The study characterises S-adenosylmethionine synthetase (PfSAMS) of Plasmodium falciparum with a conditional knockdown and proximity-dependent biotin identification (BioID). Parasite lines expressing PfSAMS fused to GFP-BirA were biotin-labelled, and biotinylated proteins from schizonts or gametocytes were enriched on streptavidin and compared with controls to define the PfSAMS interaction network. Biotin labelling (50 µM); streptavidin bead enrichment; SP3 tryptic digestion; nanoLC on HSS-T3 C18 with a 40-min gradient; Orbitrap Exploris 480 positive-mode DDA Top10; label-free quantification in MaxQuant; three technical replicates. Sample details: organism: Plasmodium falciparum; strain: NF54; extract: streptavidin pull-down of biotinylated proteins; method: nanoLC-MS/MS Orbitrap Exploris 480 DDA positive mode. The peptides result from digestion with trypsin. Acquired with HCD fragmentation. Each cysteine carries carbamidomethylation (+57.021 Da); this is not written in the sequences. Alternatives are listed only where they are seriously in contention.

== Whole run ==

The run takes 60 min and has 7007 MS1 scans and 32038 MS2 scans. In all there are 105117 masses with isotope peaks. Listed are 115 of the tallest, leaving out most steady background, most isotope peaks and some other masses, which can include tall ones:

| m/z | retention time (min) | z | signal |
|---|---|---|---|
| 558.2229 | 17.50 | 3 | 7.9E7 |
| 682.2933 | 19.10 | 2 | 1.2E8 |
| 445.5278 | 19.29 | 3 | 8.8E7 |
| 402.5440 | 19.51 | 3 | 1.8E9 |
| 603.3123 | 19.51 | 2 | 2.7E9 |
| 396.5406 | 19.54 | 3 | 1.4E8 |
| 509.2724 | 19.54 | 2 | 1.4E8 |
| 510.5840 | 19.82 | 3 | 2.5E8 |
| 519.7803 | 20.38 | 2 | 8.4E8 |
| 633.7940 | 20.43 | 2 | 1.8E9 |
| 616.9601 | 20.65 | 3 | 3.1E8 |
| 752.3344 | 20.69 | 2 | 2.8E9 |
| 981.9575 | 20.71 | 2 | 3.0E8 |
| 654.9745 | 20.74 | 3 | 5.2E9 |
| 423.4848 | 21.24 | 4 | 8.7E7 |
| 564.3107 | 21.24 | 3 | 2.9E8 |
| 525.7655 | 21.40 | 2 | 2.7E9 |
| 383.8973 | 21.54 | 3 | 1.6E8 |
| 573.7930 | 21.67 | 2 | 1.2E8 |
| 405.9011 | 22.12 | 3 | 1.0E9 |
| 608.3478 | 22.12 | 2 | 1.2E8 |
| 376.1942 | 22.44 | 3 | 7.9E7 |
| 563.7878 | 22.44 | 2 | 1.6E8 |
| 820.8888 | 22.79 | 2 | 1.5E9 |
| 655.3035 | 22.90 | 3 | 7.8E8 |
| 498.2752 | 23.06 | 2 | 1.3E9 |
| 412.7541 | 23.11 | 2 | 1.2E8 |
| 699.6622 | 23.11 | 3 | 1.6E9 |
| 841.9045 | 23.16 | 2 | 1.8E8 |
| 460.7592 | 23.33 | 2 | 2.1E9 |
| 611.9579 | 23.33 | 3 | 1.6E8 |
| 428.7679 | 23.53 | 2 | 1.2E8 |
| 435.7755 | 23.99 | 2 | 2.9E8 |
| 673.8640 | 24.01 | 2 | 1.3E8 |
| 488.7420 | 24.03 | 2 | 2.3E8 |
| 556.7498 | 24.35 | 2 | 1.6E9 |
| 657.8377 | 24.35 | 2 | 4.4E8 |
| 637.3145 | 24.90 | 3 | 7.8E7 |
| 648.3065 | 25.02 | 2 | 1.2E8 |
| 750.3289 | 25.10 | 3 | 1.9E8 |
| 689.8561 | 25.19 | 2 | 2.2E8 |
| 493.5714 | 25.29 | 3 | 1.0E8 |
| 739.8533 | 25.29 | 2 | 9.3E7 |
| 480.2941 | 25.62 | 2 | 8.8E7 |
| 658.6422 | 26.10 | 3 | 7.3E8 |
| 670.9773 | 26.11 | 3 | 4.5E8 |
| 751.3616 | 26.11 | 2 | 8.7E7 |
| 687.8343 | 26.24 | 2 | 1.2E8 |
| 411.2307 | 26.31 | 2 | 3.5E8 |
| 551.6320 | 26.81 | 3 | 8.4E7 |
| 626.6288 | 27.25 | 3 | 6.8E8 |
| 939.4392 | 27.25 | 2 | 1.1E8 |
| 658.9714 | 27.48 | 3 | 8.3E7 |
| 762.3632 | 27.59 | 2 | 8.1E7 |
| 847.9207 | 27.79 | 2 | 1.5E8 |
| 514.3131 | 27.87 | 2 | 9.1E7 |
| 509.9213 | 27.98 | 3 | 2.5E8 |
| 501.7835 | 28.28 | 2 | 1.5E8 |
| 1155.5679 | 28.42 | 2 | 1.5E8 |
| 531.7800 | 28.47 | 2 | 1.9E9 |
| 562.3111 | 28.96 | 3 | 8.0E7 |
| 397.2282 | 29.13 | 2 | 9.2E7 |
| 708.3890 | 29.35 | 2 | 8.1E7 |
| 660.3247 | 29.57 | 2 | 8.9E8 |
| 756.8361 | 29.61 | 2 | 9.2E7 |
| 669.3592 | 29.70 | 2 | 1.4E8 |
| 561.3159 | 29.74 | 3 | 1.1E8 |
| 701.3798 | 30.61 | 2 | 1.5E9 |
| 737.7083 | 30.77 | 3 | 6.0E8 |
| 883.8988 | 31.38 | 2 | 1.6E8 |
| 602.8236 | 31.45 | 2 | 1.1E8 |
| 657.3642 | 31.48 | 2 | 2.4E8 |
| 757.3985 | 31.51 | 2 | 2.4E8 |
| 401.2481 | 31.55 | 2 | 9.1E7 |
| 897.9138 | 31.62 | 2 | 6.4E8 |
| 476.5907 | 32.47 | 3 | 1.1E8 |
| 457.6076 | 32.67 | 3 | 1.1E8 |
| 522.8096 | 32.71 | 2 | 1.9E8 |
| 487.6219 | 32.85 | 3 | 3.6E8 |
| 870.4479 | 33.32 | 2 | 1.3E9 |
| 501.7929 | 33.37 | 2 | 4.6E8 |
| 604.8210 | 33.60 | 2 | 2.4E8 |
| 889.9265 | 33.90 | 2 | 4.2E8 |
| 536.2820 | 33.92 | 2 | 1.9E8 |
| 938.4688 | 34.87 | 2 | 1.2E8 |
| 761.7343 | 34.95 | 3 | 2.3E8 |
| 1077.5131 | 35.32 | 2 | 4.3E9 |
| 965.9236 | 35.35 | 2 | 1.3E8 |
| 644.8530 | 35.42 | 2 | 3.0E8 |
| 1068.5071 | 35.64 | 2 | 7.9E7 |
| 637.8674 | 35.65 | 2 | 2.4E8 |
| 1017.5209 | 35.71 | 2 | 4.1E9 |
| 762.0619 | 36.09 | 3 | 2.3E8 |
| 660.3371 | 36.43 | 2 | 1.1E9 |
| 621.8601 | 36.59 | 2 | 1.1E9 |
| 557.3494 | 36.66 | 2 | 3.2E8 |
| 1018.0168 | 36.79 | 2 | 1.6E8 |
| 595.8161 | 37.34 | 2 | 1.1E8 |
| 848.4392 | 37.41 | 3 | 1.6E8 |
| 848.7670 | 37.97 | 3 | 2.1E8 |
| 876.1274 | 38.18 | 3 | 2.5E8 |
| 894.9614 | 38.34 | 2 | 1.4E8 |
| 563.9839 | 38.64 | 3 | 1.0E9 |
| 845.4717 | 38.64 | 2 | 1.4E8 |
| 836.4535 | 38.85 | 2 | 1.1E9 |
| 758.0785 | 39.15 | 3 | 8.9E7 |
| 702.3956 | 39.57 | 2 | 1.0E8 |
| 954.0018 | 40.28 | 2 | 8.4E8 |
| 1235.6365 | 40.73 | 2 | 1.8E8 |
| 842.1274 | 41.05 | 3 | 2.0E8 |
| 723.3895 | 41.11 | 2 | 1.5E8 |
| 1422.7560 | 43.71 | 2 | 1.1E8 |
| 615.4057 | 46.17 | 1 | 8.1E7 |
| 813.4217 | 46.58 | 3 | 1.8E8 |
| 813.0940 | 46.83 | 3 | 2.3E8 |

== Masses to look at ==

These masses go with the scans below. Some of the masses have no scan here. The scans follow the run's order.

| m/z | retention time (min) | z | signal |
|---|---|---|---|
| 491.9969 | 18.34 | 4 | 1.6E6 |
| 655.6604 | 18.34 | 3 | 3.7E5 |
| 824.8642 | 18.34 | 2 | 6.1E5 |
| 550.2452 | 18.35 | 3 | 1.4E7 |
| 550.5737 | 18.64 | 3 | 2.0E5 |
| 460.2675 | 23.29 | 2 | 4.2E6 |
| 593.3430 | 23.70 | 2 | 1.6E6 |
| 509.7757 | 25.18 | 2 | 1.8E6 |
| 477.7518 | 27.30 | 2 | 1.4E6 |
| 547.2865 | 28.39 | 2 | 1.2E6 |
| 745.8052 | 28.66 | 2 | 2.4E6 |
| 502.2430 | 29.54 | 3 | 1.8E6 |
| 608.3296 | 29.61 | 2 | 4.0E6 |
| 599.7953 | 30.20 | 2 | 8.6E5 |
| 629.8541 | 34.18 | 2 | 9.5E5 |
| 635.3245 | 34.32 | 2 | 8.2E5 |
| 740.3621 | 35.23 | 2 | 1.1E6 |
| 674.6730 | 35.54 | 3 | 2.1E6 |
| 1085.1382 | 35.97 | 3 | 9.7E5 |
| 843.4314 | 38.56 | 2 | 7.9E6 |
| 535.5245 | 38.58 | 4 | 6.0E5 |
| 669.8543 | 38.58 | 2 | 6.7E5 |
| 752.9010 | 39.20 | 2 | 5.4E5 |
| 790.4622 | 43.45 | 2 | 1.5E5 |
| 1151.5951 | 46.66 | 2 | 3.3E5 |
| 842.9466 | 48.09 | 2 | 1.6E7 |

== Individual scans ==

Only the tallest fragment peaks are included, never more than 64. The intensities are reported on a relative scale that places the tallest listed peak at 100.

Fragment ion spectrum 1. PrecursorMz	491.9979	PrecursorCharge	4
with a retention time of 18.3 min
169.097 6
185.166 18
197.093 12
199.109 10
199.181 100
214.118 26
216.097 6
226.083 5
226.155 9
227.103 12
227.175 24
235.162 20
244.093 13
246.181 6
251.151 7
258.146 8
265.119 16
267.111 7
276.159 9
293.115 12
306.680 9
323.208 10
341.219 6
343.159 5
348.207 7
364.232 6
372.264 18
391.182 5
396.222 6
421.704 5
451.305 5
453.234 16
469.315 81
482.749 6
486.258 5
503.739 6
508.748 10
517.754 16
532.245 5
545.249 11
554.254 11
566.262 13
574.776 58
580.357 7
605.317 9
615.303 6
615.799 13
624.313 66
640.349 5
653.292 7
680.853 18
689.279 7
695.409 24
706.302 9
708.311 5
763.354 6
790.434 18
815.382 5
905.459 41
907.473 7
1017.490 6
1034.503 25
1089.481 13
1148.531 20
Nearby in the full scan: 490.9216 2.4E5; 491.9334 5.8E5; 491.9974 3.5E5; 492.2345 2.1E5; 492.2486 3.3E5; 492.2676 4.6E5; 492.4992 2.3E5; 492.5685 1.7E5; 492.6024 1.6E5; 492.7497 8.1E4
Annotated peaks:
y3 +PKK	372.264
y4 +P	469.315
y4++	235.162
y6 +PE	695.409
y6++	348.207
b2 +YE	293.115
b6	763.354
b9++ +NET	554.254
y4-H2O	451.305
b9-H2O	1089.481
b9-H2O++	545.249
a2	265.119
int(PPK)	323.208
int(EDKL)	486.258
Candidate: YEDKLNNETYPEPPKK (confidence 90%)

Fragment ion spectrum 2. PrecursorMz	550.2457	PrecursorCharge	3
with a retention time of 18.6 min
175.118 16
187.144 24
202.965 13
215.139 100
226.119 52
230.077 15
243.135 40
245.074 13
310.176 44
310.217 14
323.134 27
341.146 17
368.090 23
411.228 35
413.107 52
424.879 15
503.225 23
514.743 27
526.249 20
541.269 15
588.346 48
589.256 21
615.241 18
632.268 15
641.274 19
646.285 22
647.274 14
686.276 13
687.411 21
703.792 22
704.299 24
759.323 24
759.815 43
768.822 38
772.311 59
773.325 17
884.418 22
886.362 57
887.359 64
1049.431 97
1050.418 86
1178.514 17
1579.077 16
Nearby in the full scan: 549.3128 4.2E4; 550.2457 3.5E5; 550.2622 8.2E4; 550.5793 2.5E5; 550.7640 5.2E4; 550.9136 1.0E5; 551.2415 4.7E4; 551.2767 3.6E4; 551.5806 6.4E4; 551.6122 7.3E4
Annotated peaks:
y2 +YK	310.176
y3 +T	411.228
y4 +D	526.249
y5 +D	641.274
y6 +M	772.311
y7 +N	886.362
y8 +Y	1049.431
y9++ +K	589.256
y10++ +N	646.285
y11++ +D	703.792
b2 +IE	243.135
y12-H2O++	759.323
y12-NH3++	759.815
a2	215.139
int(DN)	230.077
int(ED)	245.074
y11++ iso1	704.299
y7 iso1	887.359
Candidate: IEDNKYNMDDTYK (confidence 99%)

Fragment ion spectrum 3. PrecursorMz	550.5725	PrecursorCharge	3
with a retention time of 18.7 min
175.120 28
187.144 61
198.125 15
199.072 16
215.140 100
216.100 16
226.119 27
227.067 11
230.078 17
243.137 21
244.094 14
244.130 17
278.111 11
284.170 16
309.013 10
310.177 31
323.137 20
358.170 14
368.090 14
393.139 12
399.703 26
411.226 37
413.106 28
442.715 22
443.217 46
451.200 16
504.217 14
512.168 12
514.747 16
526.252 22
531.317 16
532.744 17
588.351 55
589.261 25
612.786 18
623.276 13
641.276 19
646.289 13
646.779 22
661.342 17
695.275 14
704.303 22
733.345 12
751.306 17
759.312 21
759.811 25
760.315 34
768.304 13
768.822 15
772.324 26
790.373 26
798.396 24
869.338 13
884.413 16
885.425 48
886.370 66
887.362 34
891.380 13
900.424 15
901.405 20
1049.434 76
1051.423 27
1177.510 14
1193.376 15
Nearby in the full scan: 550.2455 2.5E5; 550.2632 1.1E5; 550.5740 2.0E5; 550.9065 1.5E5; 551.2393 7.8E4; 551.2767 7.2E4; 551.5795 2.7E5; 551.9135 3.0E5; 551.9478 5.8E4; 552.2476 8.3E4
Against scan 2, the neutral mass is about 0.98 Da heavier. The peaks in common include that scan's y2, y3, y4, y5, y6, y7, y8 and y9++. Moved by the same mass, divided by the ion's charge: that scan's y10++ to 646.779.
Annotated peaks:
y2 +YK	310.177
y3 +T	411.226
y4 +D	526.252
y5 +D	641.276
y6 +M	772.324
y7 +N	886.370
y8 +Y	1049.434
y9 +K	1177.510
y9++	589.261
y10++ +N(+0.98)	646.779
y11++ +D	704.303
y12++ +E	768.822
b2 +IE	243.137
y5-H2O	623.276
y7-NH3	869.338
y11-H2O++	695.275
y12-H2O++	759.811
y12-NH3++	760.315
a2	215.140
Candidate: IEDN(+0.98)KYNMDDTYK (confidence 95%)

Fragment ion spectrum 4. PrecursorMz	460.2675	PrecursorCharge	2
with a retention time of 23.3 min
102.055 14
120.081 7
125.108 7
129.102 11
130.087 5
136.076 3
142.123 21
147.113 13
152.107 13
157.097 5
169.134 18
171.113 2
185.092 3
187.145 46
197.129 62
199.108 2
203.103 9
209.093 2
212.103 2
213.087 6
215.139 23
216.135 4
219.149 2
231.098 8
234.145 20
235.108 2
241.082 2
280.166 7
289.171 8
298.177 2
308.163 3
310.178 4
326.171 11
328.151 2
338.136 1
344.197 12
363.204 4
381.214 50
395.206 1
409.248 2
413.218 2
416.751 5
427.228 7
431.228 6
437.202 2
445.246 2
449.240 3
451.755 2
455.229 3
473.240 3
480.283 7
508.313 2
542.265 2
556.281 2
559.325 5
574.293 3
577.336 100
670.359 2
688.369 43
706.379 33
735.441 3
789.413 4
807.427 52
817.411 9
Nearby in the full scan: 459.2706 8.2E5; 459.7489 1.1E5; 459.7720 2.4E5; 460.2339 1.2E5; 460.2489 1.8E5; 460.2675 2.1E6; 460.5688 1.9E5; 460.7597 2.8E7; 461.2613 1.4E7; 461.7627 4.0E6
Annotated peaks:
y1 +K	147.113
y2 +Y	310.178
y3 +V	409.248
y4 +V	508.313
y6 +NL	735.441
y7++ +P	416.751
b2 +SP	185.092
y1-H2O	129.102
y1-NH3	130.087
a2	157.097
precursor-NH3++	451.755
imm. Y	136.076
Candidate: SPNLVVYK (confidence 85%); anything else (confidence 15%)
Another precursor seems to contribute: LTEPVFSK/2 at m/z 460.76, with b2 215.139, y2 234.145, y3 381.214, y4 480.283, y5 577.336, y6 706.379, y7 807.427

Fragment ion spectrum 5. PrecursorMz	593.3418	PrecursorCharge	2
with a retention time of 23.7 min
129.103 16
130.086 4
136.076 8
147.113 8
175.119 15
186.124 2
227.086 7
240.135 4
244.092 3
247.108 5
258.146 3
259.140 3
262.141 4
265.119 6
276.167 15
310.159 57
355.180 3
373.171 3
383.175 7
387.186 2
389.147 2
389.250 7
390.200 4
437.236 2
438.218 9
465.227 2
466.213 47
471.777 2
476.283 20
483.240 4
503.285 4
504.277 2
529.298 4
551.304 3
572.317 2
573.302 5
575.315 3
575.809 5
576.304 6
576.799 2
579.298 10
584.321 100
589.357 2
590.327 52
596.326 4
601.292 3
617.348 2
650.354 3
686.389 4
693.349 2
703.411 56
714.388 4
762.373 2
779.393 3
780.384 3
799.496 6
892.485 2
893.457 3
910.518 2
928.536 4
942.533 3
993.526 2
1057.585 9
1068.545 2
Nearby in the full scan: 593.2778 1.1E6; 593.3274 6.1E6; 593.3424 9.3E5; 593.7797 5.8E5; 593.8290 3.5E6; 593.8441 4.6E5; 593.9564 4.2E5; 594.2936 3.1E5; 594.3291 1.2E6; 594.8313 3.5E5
Annotated peaks:
y1 +K	147.113
y5	589.357
y7 +PI	799.496
y8 +E	928.536
y9 +E	1057.585
y9++	529.298
b2 +KE	258.146
b3 +E	387.186
b8	910.518
y1-H2O	129.103
y1-NH3	130.086
b2-H2O	240.135
Candidate: KEEPILSIEK (confidence 90%)
Another precursor seems to contribute: EYNEFLQDK/2 at m/z 593.28, with y2 262.141, y3 390.200, y4 503.285, y5 650.354, y6 779.393

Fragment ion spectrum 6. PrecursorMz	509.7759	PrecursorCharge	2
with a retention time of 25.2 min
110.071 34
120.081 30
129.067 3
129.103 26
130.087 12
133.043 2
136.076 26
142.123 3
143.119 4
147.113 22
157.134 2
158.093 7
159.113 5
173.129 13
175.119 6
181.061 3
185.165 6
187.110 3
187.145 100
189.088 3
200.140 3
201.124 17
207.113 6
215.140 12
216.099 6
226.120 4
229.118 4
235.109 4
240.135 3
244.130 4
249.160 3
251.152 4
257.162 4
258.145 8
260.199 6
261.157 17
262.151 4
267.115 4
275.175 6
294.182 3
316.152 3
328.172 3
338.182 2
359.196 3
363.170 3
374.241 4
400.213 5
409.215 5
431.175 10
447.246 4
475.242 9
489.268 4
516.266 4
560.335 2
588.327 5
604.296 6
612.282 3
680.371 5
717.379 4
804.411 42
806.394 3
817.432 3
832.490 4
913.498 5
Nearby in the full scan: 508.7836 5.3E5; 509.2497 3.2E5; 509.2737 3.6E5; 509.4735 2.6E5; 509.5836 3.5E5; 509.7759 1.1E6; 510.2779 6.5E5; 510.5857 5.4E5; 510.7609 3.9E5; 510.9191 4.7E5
Annotated peaks:
y1 +K	147.113
y2 +N	261.157
y3 +I	374.241
y4 +D	489.268
y5 +D	604.296
y6 +L	717.379
y6++	359.196
y7 +S	804.411
b2 +TI	215.140
y1-H2O	129.103
y1-NH3	130.087
y2-NH3	244.130
a2	187.145
int(IS-CO)	173.129
int(IS)	201.124
int(LD)	229.118
int(SLD)	316.152
int(SLDD)	431.175
Candidate: TISLDDINK (confidence 99%)

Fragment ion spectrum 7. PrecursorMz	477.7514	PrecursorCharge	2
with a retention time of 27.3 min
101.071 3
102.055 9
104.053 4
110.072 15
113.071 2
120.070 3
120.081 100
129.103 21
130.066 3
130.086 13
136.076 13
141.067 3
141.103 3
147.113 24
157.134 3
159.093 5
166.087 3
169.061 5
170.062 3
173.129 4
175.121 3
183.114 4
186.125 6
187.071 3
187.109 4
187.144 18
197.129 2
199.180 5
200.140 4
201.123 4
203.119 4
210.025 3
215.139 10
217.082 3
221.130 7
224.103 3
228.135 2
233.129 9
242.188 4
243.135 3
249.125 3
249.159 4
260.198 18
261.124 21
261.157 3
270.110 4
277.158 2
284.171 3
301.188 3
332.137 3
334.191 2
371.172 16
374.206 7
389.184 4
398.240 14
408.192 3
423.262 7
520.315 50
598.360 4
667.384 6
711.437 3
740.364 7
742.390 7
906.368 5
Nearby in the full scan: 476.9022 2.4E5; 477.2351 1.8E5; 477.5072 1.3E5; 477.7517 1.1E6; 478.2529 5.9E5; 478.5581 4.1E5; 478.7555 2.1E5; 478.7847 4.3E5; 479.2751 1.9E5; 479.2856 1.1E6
Annotated peaks:
y1 +K	147.113
y2 +I	260.198
y3 +Y	423.262
y4 +P	520.315
y5 +F	667.384
b2 +EG	187.071
y1-H2O	129.103
y1-NH3	130.086
y2-H2O	242.188
b2-H2O	169.061
b3-H2O	270.110
a1	102.055
int(TF-CO)	221.130
int(PY-CO)	233.129
int(TF)	249.125
int(YI-CO)	249.159
int(PY)	261.124
int(YI)	277.158
int(PYI)	374.206
int(FPY)	408.192
imm. F	120.081
imm. Y	136.076
Candidate: EGTFPYIK (confidence 99%)

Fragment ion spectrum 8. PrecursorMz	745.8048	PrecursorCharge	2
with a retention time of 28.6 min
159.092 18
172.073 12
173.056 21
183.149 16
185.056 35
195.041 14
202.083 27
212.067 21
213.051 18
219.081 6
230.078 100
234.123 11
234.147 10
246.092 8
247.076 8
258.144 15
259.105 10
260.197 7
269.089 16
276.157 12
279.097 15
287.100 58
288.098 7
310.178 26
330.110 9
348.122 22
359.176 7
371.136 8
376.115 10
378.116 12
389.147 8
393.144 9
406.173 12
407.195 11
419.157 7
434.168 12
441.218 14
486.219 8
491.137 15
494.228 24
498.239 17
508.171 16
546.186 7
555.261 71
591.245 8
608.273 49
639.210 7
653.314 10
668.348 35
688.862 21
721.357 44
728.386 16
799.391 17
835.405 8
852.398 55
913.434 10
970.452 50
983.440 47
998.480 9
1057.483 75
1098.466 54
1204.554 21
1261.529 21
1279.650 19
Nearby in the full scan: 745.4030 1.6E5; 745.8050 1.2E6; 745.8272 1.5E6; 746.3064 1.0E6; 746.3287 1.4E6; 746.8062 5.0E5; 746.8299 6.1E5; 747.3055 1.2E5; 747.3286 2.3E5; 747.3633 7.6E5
Annotated peaks:
y2 +EK	276.157
y3 +M	407.195
y4 +S	494.228
y5 +N	608.273
y6 +I	721.357
y7 +M	852.398
y8 +M	983.440
y9 +D	1098.466
y10 +Y	1261.529
b2 +DN	230.078
b3 +Y	393.144
b4 +D	508.171
b5 +M	639.210
y2-H2O	258.144
y5-NH3	591.245
b2-H2O	212.067
b2-NH3	213.051
b3-NH3	376.115
b4-NH3	491.137
a2	202.083
int(SM)	219.081
int(DM)	247.076
int(YD)	279.097
int(SME-H2O)	330.110
int(SME)	348.122
int(MIN)	359.176
int(DMM)	378.116
Candidate: DNYDMMINSMEK (confidence 99%)
Another precursor seems to contribute: DGNFSGNMIGGMYK/2 at m/z 745.83, with b2 173.056, b3 287.100, y2 310.178, b4 434.168, y3 441.218, y4 498.239, y5 555.261, y6 668.348, y7 799.391, y8 913.434, y9 970.452, y10 1057.483, y11 1204.554

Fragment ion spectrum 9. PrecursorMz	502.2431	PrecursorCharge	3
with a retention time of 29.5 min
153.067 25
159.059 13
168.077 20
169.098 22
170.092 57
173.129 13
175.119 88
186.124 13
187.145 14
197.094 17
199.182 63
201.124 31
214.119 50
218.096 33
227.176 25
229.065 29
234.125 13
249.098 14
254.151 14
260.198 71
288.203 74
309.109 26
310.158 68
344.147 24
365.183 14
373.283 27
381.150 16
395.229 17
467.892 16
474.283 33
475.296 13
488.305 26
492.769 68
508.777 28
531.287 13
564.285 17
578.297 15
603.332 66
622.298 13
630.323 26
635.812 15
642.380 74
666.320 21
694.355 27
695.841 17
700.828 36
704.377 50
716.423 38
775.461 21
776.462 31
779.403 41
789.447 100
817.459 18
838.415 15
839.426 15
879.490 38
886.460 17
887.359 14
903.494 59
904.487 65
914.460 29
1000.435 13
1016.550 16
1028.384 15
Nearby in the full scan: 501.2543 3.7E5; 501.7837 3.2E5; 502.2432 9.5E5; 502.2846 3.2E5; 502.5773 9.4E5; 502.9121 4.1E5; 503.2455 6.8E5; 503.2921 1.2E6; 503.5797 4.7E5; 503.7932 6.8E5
Annotated peaks:
y2 +LK	260.198
y3 +I	373.283
y3++	187.145
y4 +D	488.305
y5 +D	603.332
y6 +I	716.423
y7 +Y	879.490
y8 +H	1016.550
y8++	508.777
y10++ +NE	630.323
y11++ +M	695.841
y9-H2O++	564.285
b2-NH3	229.065
a2	218.096
int(IDD)	344.147
Candidate: NMNEHYIDDILK (confidence 99%)

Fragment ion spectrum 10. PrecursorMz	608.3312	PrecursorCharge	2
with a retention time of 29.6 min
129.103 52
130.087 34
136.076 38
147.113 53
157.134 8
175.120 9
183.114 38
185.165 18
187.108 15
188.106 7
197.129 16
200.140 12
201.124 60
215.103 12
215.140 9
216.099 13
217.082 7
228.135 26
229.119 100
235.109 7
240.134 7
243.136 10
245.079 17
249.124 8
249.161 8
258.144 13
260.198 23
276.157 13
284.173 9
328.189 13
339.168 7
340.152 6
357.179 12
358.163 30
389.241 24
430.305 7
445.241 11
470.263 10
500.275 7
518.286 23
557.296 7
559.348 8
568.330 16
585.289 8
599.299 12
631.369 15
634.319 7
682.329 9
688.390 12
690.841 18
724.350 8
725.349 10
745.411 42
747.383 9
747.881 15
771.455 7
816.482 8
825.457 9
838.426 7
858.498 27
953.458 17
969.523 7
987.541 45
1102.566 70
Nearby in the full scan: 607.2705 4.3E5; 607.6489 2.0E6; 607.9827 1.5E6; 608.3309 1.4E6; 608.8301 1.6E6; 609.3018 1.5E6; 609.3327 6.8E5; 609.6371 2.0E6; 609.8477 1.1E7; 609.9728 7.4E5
Annotated peaks:
y1 +K	147.113
y2 +E	276.157
y3 +L	389.241
y4 +E	518.286
y5 +L	631.369
y6 +N	745.411
y7 +L	858.498
y8 +E	987.541
y9 +D	1102.566
b2 +ID	229.119
b3 +E	358.163
b5 +LN	585.289
y1-H2O	129.103
y1-NH3	130.087
y2-H2O	258.144
y4-H2O	500.275
y8-H2O	969.523
b3-H2O	340.152
a2	201.124
a5	557.296
int(LN-CO)	200.140
int(EL-CO)	215.140
int(DE-CO)	217.082
int(LN)	228.135
int(EL)	243.136
int(DE)	245.079
int(ELN-H2O)	339.168
int(ELN)	357.179
int(ELNL)	470.263
Candidate: IDELNLELEK (confidence 99%)
Another precursor seems to contribute: LDVLNGDDYKEEGILK/3 at m/z 607.65, with y2 260.198, b3 328.189, y4 430.305, y5 559.348, y6 688.390, y7 816.482

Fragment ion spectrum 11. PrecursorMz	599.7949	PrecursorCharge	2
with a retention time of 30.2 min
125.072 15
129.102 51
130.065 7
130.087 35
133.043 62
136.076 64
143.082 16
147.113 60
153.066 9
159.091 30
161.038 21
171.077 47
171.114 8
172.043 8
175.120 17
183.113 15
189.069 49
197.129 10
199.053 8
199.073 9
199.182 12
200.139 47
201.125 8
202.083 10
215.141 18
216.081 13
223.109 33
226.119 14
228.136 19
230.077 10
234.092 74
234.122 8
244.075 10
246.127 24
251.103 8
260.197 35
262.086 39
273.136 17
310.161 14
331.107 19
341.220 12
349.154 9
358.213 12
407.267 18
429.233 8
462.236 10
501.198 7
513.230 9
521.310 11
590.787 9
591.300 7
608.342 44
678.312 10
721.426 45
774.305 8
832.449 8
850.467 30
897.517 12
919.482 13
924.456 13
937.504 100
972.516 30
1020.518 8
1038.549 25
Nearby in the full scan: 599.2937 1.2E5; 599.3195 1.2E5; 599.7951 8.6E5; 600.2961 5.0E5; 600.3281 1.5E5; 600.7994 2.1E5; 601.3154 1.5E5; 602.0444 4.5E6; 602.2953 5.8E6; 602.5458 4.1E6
Annotated peaks:
y1 +K	147.113
y2 +L	260.197
y3 +F	407.267
y4 +N	521.310
y5 +S	608.342
y6 +L	721.426
y7 +E	850.467
y8 +S	937.504
y9 +T	1038.549
b2 +CT	262.086
y1-H2O	129.102
y1-NH3	130.087
y8-H2O	919.482
b2-H2O	244.075
b3-H2O	331.107
b7-H2O	774.305
a1	133.043
a2	234.092
precursor-H2O++	590.787
int(LS-H2O)	183.113
int(LS)	201.125
int(SN)	202.083
int(SNF)	349.154
int(LSNF)	462.236
Candidate: CTSELSNFLK (confidence 99%)

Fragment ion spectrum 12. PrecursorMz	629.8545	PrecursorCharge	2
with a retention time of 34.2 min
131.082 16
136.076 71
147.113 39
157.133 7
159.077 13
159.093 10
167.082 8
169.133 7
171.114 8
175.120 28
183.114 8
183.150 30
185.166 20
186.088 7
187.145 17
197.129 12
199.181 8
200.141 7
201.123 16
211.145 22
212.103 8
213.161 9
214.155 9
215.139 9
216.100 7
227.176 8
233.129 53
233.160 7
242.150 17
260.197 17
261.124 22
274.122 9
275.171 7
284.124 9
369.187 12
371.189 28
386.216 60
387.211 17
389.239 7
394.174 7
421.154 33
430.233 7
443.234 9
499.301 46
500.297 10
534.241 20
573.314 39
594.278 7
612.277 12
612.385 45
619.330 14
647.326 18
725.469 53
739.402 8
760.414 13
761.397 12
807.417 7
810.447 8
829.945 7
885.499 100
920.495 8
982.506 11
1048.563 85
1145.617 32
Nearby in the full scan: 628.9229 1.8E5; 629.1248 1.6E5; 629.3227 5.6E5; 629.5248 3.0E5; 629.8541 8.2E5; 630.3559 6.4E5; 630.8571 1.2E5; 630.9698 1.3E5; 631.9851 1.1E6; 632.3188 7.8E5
Annotated peaks:
y1 +R	175.120
y3 +PN	386.216
y4 +L	499.301
y5 +L	612.385
y6 +L	725.469
y7 +C	885.499
y8 +Y	1048.563
y9 +P	1145.617
y9++	573.314
b2 +IP	211.145
b4 +YC	534.241
b5 +L	647.326
b6 +L	760.414
y3-NH3	369.187
a2	183.150
a5	619.330
int(LL-CO)	199.181
int(PN)	212.103
int(LL)	227.176
int(PY-CO)	233.129
int(PY)	261.124
int(CL)	274.122
int(PYC)	421.154
imm. Y	136.076
Candidate: IPYCLLLPNR (confidence 99%)

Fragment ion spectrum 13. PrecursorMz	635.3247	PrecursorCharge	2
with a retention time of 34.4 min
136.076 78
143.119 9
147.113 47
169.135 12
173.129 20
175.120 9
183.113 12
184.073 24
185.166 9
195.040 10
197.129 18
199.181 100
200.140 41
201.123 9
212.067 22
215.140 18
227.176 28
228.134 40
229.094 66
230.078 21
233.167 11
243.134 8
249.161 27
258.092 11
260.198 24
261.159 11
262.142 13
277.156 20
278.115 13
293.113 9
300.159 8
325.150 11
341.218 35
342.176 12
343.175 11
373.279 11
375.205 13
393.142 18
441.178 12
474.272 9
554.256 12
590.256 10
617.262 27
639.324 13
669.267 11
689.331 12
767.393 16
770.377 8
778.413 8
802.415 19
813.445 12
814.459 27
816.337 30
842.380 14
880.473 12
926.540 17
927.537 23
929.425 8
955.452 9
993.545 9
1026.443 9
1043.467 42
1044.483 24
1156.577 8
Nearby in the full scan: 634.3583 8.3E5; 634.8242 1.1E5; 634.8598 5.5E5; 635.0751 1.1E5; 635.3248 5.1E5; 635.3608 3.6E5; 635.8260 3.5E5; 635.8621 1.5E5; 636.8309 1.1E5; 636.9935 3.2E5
Annotated peaks:
y1 +K	147.113
y2 +D	262.142
y4 +EY	554.256
y5 +D	669.267
y6 +F	816.337
y7 +I	929.425
y8 +N	1043.467
b2 +II	227.176
b3 +N	341.218
y8-NH3	1026.443
a2	199.181
int(NIF)	375.205
imm. Y	136.076
Candidate: IINIFDEYDK (confidence 99%)
Another precursor seems to contribute: NNLINYYLIK/2 at m/z 634.36, with b2 229.094, y2 260.198, b3 342.176, y3 373.279, y6 813.445, y7 926.540

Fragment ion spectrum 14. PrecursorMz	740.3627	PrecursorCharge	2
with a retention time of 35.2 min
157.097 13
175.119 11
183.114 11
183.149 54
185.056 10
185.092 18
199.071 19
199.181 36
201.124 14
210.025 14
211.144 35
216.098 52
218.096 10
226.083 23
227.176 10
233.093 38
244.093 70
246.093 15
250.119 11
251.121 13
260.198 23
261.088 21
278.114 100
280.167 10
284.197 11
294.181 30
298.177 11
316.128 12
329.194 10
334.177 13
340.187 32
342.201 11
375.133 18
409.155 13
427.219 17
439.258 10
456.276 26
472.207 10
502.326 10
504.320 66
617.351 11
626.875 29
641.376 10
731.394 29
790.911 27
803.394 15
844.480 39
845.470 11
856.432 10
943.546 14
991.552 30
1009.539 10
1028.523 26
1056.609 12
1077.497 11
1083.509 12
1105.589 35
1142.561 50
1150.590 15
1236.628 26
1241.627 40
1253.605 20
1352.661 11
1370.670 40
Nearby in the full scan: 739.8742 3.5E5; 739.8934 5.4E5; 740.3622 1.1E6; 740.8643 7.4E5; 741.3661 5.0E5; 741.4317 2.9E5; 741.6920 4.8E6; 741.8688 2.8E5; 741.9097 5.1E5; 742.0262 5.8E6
Annotated peaks:
y2 +LK	260.198
y4 +EI	502.326
y5 +D	617.351
y6 +N	731.394
y7 +L	844.480
y8 +F	991.552
y9 +N	1105.589
y10 +M	1236.628
b2 +NE	244.093
b3 +M	375.133
b2-H2O	226.083
a2	216.098
int(LNDE)	472.207
Candidate: NEMNFLNDEILK (confidence 99%)

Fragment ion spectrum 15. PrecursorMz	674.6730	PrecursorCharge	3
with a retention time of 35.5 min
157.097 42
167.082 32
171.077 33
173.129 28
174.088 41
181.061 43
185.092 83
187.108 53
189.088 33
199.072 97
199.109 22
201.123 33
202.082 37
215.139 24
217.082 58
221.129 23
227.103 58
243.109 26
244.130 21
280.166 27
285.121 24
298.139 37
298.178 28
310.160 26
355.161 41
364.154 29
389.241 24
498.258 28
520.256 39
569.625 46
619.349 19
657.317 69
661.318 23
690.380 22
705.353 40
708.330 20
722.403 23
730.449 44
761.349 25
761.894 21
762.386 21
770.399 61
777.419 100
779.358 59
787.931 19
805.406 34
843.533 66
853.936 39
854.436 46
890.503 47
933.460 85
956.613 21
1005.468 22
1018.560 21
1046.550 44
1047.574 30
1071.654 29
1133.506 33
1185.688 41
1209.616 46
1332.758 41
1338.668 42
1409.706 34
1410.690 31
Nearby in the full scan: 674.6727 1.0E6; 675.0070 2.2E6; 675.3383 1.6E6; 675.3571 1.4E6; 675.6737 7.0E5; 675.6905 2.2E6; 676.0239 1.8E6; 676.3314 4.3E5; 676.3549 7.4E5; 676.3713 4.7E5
Annotated peaks:
y4	520.256
y5 +H	657.317
y6 +L	770.399
y7 +Y	933.460
y8 +L	1046.550
y9 +Y	1209.616
y10 +E	1338.668
y11 +A	1409.706
y11++	705.353
y12++ +I	761.894
y13++ +S	805.406
y14++ +P	853.936
y14+++	569.625
b2 +ES	217.082
y10-NH3++	661.318
b2-H2O	199.072
b3-H2O	298.139
a2	189.088
int(PSI-H2O)	280.166
int(PSI)	298.178
int(AEY)	364.154
int(PSIAE)	498.258
y14++ iso1	854.436
Candidate: ESVPSIAEYLYLHNQMK (confidence 99%)
Another precursor seems to contribute: DKDTTFAPEQISAMVLEK/3 at m/z 675.01, with b2 244.130, y3 389.241, y5 619.349, y7 777.419, b7 779.358, y8 890.503, y9 1018.560

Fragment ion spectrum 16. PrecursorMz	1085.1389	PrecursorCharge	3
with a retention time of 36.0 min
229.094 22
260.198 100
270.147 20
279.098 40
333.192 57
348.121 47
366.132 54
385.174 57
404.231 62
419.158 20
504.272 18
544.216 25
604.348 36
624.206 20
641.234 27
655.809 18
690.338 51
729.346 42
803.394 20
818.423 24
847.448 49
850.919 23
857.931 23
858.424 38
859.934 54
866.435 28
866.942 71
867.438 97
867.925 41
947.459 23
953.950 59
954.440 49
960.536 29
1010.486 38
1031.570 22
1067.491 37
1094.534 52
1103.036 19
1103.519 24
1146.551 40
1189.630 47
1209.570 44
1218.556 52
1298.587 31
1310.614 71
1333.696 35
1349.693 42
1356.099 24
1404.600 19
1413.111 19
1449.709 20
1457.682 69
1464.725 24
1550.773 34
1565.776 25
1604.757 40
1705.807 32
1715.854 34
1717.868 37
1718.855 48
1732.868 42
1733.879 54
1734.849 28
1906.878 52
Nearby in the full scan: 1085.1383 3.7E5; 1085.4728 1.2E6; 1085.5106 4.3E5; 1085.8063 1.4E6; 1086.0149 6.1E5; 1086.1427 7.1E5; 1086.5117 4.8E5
Annotated peaks:
y2 +LK	260.198
y4 +ED	504.272
y6 +GE	690.338
y7 +K	818.423
y8 +E	947.459
y9 +F	1094.534
y10 +D	1209.570
y11 +T	1310.614
y11++	655.809
y12 +F	1457.682
y12++	729.346
y13 +F	1604.757
y14 +T	1705.807
y16 +SN	1906.878
y16++	953.950
y17++ +I	1010.486
y18++ +N	1067.491
y19++ +A	1103.036
y20++ +S	1146.551
y22++ +GS	1218.556
y23++ +C	1298.587
b5	544.216
b6-NH3	641.234
Candidate: SNNNNNCGSSANISNTFFTDFEKGEEDLK (confidence 99%)

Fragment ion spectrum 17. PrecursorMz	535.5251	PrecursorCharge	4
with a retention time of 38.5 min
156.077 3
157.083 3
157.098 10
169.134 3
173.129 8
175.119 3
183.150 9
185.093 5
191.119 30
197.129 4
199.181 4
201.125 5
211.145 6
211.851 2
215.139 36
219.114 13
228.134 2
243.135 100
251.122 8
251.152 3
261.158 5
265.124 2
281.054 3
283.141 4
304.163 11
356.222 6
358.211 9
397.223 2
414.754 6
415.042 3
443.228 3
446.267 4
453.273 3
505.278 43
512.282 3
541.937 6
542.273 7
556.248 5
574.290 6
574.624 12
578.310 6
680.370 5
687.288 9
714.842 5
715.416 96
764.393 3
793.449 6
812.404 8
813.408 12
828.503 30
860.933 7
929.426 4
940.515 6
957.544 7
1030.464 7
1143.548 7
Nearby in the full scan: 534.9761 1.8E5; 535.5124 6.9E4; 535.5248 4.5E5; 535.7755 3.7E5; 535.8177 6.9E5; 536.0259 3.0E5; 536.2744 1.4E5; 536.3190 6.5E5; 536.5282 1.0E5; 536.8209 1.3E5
Annotated peaks:
y1 +R	175.119
y2 +E	304.163
y4 +HD	556.248
y5 +M	687.288
y7 +EI	929.426
y8 +T	1030.464
y9 +L	1143.548
y13++	812.404
y13+++	541.937
b2 +AF	219.114
a2	191.119
y13+++ iso1	542.273
Candidate: AFLSPPVFHLTEIMHDER (confidence 99%)
Another precursor seems to contribute: IEIPLPFGGK/2 at m/z 535.82, with b2 243.135, y3 261.158, b4 453.273, y5 505.278, y7 715.416, y8 828.503, y9 957.544

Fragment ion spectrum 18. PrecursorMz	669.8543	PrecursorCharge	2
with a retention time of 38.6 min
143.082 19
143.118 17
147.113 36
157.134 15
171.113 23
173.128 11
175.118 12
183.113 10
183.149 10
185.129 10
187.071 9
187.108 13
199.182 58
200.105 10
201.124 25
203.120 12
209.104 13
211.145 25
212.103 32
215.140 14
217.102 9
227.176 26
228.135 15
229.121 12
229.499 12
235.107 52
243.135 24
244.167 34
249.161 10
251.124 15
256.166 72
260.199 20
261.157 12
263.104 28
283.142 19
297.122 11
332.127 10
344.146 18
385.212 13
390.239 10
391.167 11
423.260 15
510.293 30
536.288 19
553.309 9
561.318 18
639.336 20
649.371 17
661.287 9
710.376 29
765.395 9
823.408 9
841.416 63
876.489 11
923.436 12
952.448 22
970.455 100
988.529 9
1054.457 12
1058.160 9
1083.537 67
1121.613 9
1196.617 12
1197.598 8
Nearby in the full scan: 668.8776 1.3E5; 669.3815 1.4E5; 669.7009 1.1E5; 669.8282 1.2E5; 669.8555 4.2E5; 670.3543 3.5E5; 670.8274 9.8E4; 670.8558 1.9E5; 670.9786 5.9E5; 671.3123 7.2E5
Annotated peaks:
y1 +K	147.113
y2 +L	260.199
y3 +Y	423.260
y4 +S	510.293
y5 +E	639.336
y6 +A	710.376
y7 +M	841.416
y8 +E	970.455
y9 +I	1083.537
y10 +I	1196.617
b2 +AA	143.082
b3 +I	256.166
y7-H2O	823.408
y8-H2O	952.448
int(EMA)	332.127
Candidate: AAIIEMAESYLK (confidence 99%)

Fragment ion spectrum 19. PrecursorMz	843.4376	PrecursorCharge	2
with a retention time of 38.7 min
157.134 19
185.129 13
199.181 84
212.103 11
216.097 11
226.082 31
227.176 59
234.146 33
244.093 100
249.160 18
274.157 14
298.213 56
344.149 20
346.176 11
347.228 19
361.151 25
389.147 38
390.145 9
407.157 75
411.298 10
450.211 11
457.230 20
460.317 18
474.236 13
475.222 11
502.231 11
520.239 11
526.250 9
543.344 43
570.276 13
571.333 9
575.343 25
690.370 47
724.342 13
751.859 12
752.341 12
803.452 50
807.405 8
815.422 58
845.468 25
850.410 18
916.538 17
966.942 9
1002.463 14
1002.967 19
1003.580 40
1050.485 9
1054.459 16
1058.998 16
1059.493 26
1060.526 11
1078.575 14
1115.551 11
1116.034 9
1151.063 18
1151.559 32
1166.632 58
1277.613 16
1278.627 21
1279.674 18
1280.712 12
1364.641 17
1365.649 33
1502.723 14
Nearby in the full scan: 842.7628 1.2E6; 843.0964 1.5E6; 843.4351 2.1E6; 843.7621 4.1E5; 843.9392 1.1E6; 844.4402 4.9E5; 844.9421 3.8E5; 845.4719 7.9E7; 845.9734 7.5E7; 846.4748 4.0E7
Annotated peaks:
y2 +SK	234.146
y3 +I	347.228
y4 +I	460.317
y5 +D	575.343
y6 +N(+0.98)	690.370
y7 +L	803.452
y8 +I	916.538
y9 +S	1003.580
y10 +Y	1166.632
b2 +EN	244.093
b3 +Y	407.157
b4 +I	520.239
b2-H2O	226.082
b3-H2O	389.147
b4-H2O	502.231
a2	216.097
int(LN(+0.98)D)	344.149
int(ILN(+0.98)D)	457.230
Candidate: ENYIYSILN(+0.98)DIISK (confidence 99%)

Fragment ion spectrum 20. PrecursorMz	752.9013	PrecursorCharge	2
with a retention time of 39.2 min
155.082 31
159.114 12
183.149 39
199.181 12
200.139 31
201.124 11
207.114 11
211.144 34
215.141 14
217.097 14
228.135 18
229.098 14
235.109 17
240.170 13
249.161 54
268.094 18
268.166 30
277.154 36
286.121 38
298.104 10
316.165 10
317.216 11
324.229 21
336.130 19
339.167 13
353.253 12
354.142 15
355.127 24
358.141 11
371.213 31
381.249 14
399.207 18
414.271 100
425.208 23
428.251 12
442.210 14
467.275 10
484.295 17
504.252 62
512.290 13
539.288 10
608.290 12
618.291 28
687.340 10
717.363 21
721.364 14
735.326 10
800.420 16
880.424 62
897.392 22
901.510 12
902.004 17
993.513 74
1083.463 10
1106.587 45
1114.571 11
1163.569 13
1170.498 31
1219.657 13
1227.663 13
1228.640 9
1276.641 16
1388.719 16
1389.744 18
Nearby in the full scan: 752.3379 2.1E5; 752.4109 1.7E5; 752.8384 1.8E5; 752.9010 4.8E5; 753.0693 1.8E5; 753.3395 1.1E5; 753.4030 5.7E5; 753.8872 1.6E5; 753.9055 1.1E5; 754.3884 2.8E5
Annotated peaks:
y4	504.252
y5 +N	618.291
y6 +V	717.363
y7 +Y	880.424
y8 +I	993.513
y9 +L	1106.587
y10 +L	1219.657
b3 +MGP	286.121
b4 +L	399.207
b5 +L	512.290
a4	371.213
a5	484.295
int(GPL)	268.166
int(PLL)	324.229
int(PME)	358.141
int(GPLL)	381.249
int(VNPM)	442.210
Candidate: MGPLLIYVNPMEK (confidence 99%)

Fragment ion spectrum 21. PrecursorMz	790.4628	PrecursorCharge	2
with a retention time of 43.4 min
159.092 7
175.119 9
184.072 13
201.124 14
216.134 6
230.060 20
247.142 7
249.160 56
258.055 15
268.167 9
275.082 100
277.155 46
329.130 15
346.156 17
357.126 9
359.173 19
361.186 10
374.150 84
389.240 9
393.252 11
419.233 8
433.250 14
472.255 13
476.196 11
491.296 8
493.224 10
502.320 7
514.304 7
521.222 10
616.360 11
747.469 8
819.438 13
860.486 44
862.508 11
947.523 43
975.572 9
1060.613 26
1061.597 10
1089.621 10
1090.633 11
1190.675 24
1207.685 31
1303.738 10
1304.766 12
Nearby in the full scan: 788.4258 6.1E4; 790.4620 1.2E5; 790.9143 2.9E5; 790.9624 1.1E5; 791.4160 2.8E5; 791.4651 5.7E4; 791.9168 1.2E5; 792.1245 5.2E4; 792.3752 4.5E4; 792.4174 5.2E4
Annotated peaks:
y3 +FVK	393.252
y6 +QLI	747.469
y7 +D	862.508
y8 +I	975.572
y9 +N	1089.621
y10 +T	1190.675
y11 +I	1303.738
b2 +IY	277.155
b4 +IT	491.296
a2	249.160
y9 iso1	1090.633
Candidate: IYITNIDQLIFVK (confidence 99%)
Another precursor seems to contribute: CNVFLSPFNILEK/2 at m/z 790.92, with b2 275.082, b3 374.150, y3 389.240, y4 502.320, y7 860.486, y8 947.523

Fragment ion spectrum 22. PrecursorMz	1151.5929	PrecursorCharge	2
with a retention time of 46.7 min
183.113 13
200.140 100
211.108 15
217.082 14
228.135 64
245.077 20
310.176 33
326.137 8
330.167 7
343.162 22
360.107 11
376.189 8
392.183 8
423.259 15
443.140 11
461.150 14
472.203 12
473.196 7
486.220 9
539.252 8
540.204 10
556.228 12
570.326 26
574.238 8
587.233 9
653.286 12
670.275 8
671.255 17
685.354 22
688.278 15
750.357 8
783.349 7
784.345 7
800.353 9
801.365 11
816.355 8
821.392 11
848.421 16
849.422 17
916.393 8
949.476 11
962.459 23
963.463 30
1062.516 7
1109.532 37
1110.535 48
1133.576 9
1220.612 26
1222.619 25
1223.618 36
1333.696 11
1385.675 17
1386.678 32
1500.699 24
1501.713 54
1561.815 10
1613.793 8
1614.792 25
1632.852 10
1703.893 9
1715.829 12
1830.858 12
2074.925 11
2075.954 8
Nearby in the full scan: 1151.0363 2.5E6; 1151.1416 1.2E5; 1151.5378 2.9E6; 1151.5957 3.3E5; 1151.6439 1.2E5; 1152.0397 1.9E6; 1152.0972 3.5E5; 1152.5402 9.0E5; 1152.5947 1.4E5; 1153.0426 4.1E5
Annotated peaks:
y7	750.357
y8 +A	821.392
y9 +Q	949.476
y11 +AL	1133.576
y12 +S	1220.612
y13 +I	1333.696
y15 +DL	1561.815
y16 +A	1632.852
y17 +A	1703.893
b4	486.220
y2-H2O	200.140
b12-H2O	1222.619
b12-NH3	1223.618
Candidate: IEENLAADLISALQASTNETAK (confidence 90%)
Another precursor seems to contribute: NLDEDTLDYLFNYDFLYK/2 at m/z 1151.04, with b2 228.135, y2 310.176, b3 343.162, y3 423.259, b4 472.203, y4 570.326, b5 587.233, y5 685.354, b6 688.278, b7 801.365, y6 848.421, b8 916.393, y7 962.459, y8 1109.532, y10 1385.675, y11 1500.699, y12 1613.793

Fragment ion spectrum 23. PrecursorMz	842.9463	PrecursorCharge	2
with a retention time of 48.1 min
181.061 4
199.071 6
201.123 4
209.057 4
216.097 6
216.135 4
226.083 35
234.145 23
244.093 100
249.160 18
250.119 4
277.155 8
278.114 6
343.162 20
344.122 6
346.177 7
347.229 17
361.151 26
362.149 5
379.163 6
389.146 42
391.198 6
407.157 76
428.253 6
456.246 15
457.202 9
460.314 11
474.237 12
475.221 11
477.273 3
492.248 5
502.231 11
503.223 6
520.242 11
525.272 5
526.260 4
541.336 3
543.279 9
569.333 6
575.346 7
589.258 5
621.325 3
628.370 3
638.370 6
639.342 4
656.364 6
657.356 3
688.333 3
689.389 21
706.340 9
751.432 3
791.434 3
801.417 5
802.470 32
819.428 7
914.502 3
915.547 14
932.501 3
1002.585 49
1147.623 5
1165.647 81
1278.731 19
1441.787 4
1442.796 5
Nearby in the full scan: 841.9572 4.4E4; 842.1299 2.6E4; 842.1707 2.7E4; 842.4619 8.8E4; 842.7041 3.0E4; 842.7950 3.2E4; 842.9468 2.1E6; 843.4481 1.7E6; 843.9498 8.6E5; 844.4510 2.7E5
Compared with scan 19, the neutral mass is about 0.98 Da lighter. Recurring here: that scan's b2, b3, b4, y2, y3, y4 and y5. Moved by the same mass: that scan's y6 to 689.389, y7 to 802.470, y8 to 915.547, y9 to 1002.585, y10 to 1165.647.
Annotated peaks:
y2 +SK	234.145
y3 +I	347.229
y4 +I	460.314
y5 +D	575.346
y6 +N	689.389
y7 +L	802.470
y8 +I	915.547
y9 +S	1002.585
y10 +Y	1165.647
y11 +I	1278.731
y12 +Y	1441.787
b2 +EN	244.093
b3 +Y	407.157
b4 +I	520.242
y2-H2O	216.135
b2-H2O	226.083
b3-H2O	389.146
b4-H2O	502.231
a2	216.097
a3	379.163
a4	492.248
int(SI)	201.123
int(YI-CO)	249.160
int(NY-CO)	250.119
int(YI)	277.155
int(NY)	278.114
int(LND)	343.162
int(NYI)	391.198
int(SILN)	428.253
int(ILND)	456.246
int(IYSI)	477.273
y12 iso1	1442.796
Candidate: ENYIYSILNDIISK (confidence 99%)

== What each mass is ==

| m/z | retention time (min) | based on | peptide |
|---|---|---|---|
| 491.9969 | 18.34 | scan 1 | YEDKLNNETYPEPPKK |
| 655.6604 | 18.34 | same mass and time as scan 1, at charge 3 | YEDKLNNETYPEPPKK |
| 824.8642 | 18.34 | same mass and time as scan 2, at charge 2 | IEDNKYNMDDTYK |
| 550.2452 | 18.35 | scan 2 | IEDNKYNMDDTYK |
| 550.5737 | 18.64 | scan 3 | IEDN(+0.98)KYNMDDTYK |
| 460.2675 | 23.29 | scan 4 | SPNLVVYK |
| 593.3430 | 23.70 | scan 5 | KEEPILSIEK |
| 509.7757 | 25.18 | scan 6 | TISLDDINK |
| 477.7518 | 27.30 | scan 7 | EGTFPYIK |
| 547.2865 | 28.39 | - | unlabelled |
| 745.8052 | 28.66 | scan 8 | DNYDMMINSMEK |
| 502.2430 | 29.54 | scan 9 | NMNEHYIDDILK |
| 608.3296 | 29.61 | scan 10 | IDELNLELEK |
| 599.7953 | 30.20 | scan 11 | CTSELSNFLK |
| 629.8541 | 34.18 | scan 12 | IPYCLLLPNR |
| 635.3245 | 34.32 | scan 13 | IINIFDEYDK |
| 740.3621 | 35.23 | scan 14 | NEMNFLNDEILK |
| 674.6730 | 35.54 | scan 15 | ESVPSIAEYLYLHNQMK |
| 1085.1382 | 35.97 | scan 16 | SNNNNNCGSSANISNTFFTDFEKGEEDLK |
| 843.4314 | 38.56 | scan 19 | ENYIYSILN(+0.98)DIISK |
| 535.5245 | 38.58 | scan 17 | AFLSPPVFHLTEIMHDER |
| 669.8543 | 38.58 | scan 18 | AAIIEMAESYLK |
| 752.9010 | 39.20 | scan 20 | MGPLLIYVNPMEK |
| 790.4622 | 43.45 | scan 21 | IYITNIDQLIFVK |
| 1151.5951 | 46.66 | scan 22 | IEENLAADLISALQASTNETAK |
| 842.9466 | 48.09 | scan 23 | ENYIYSILNDIISK |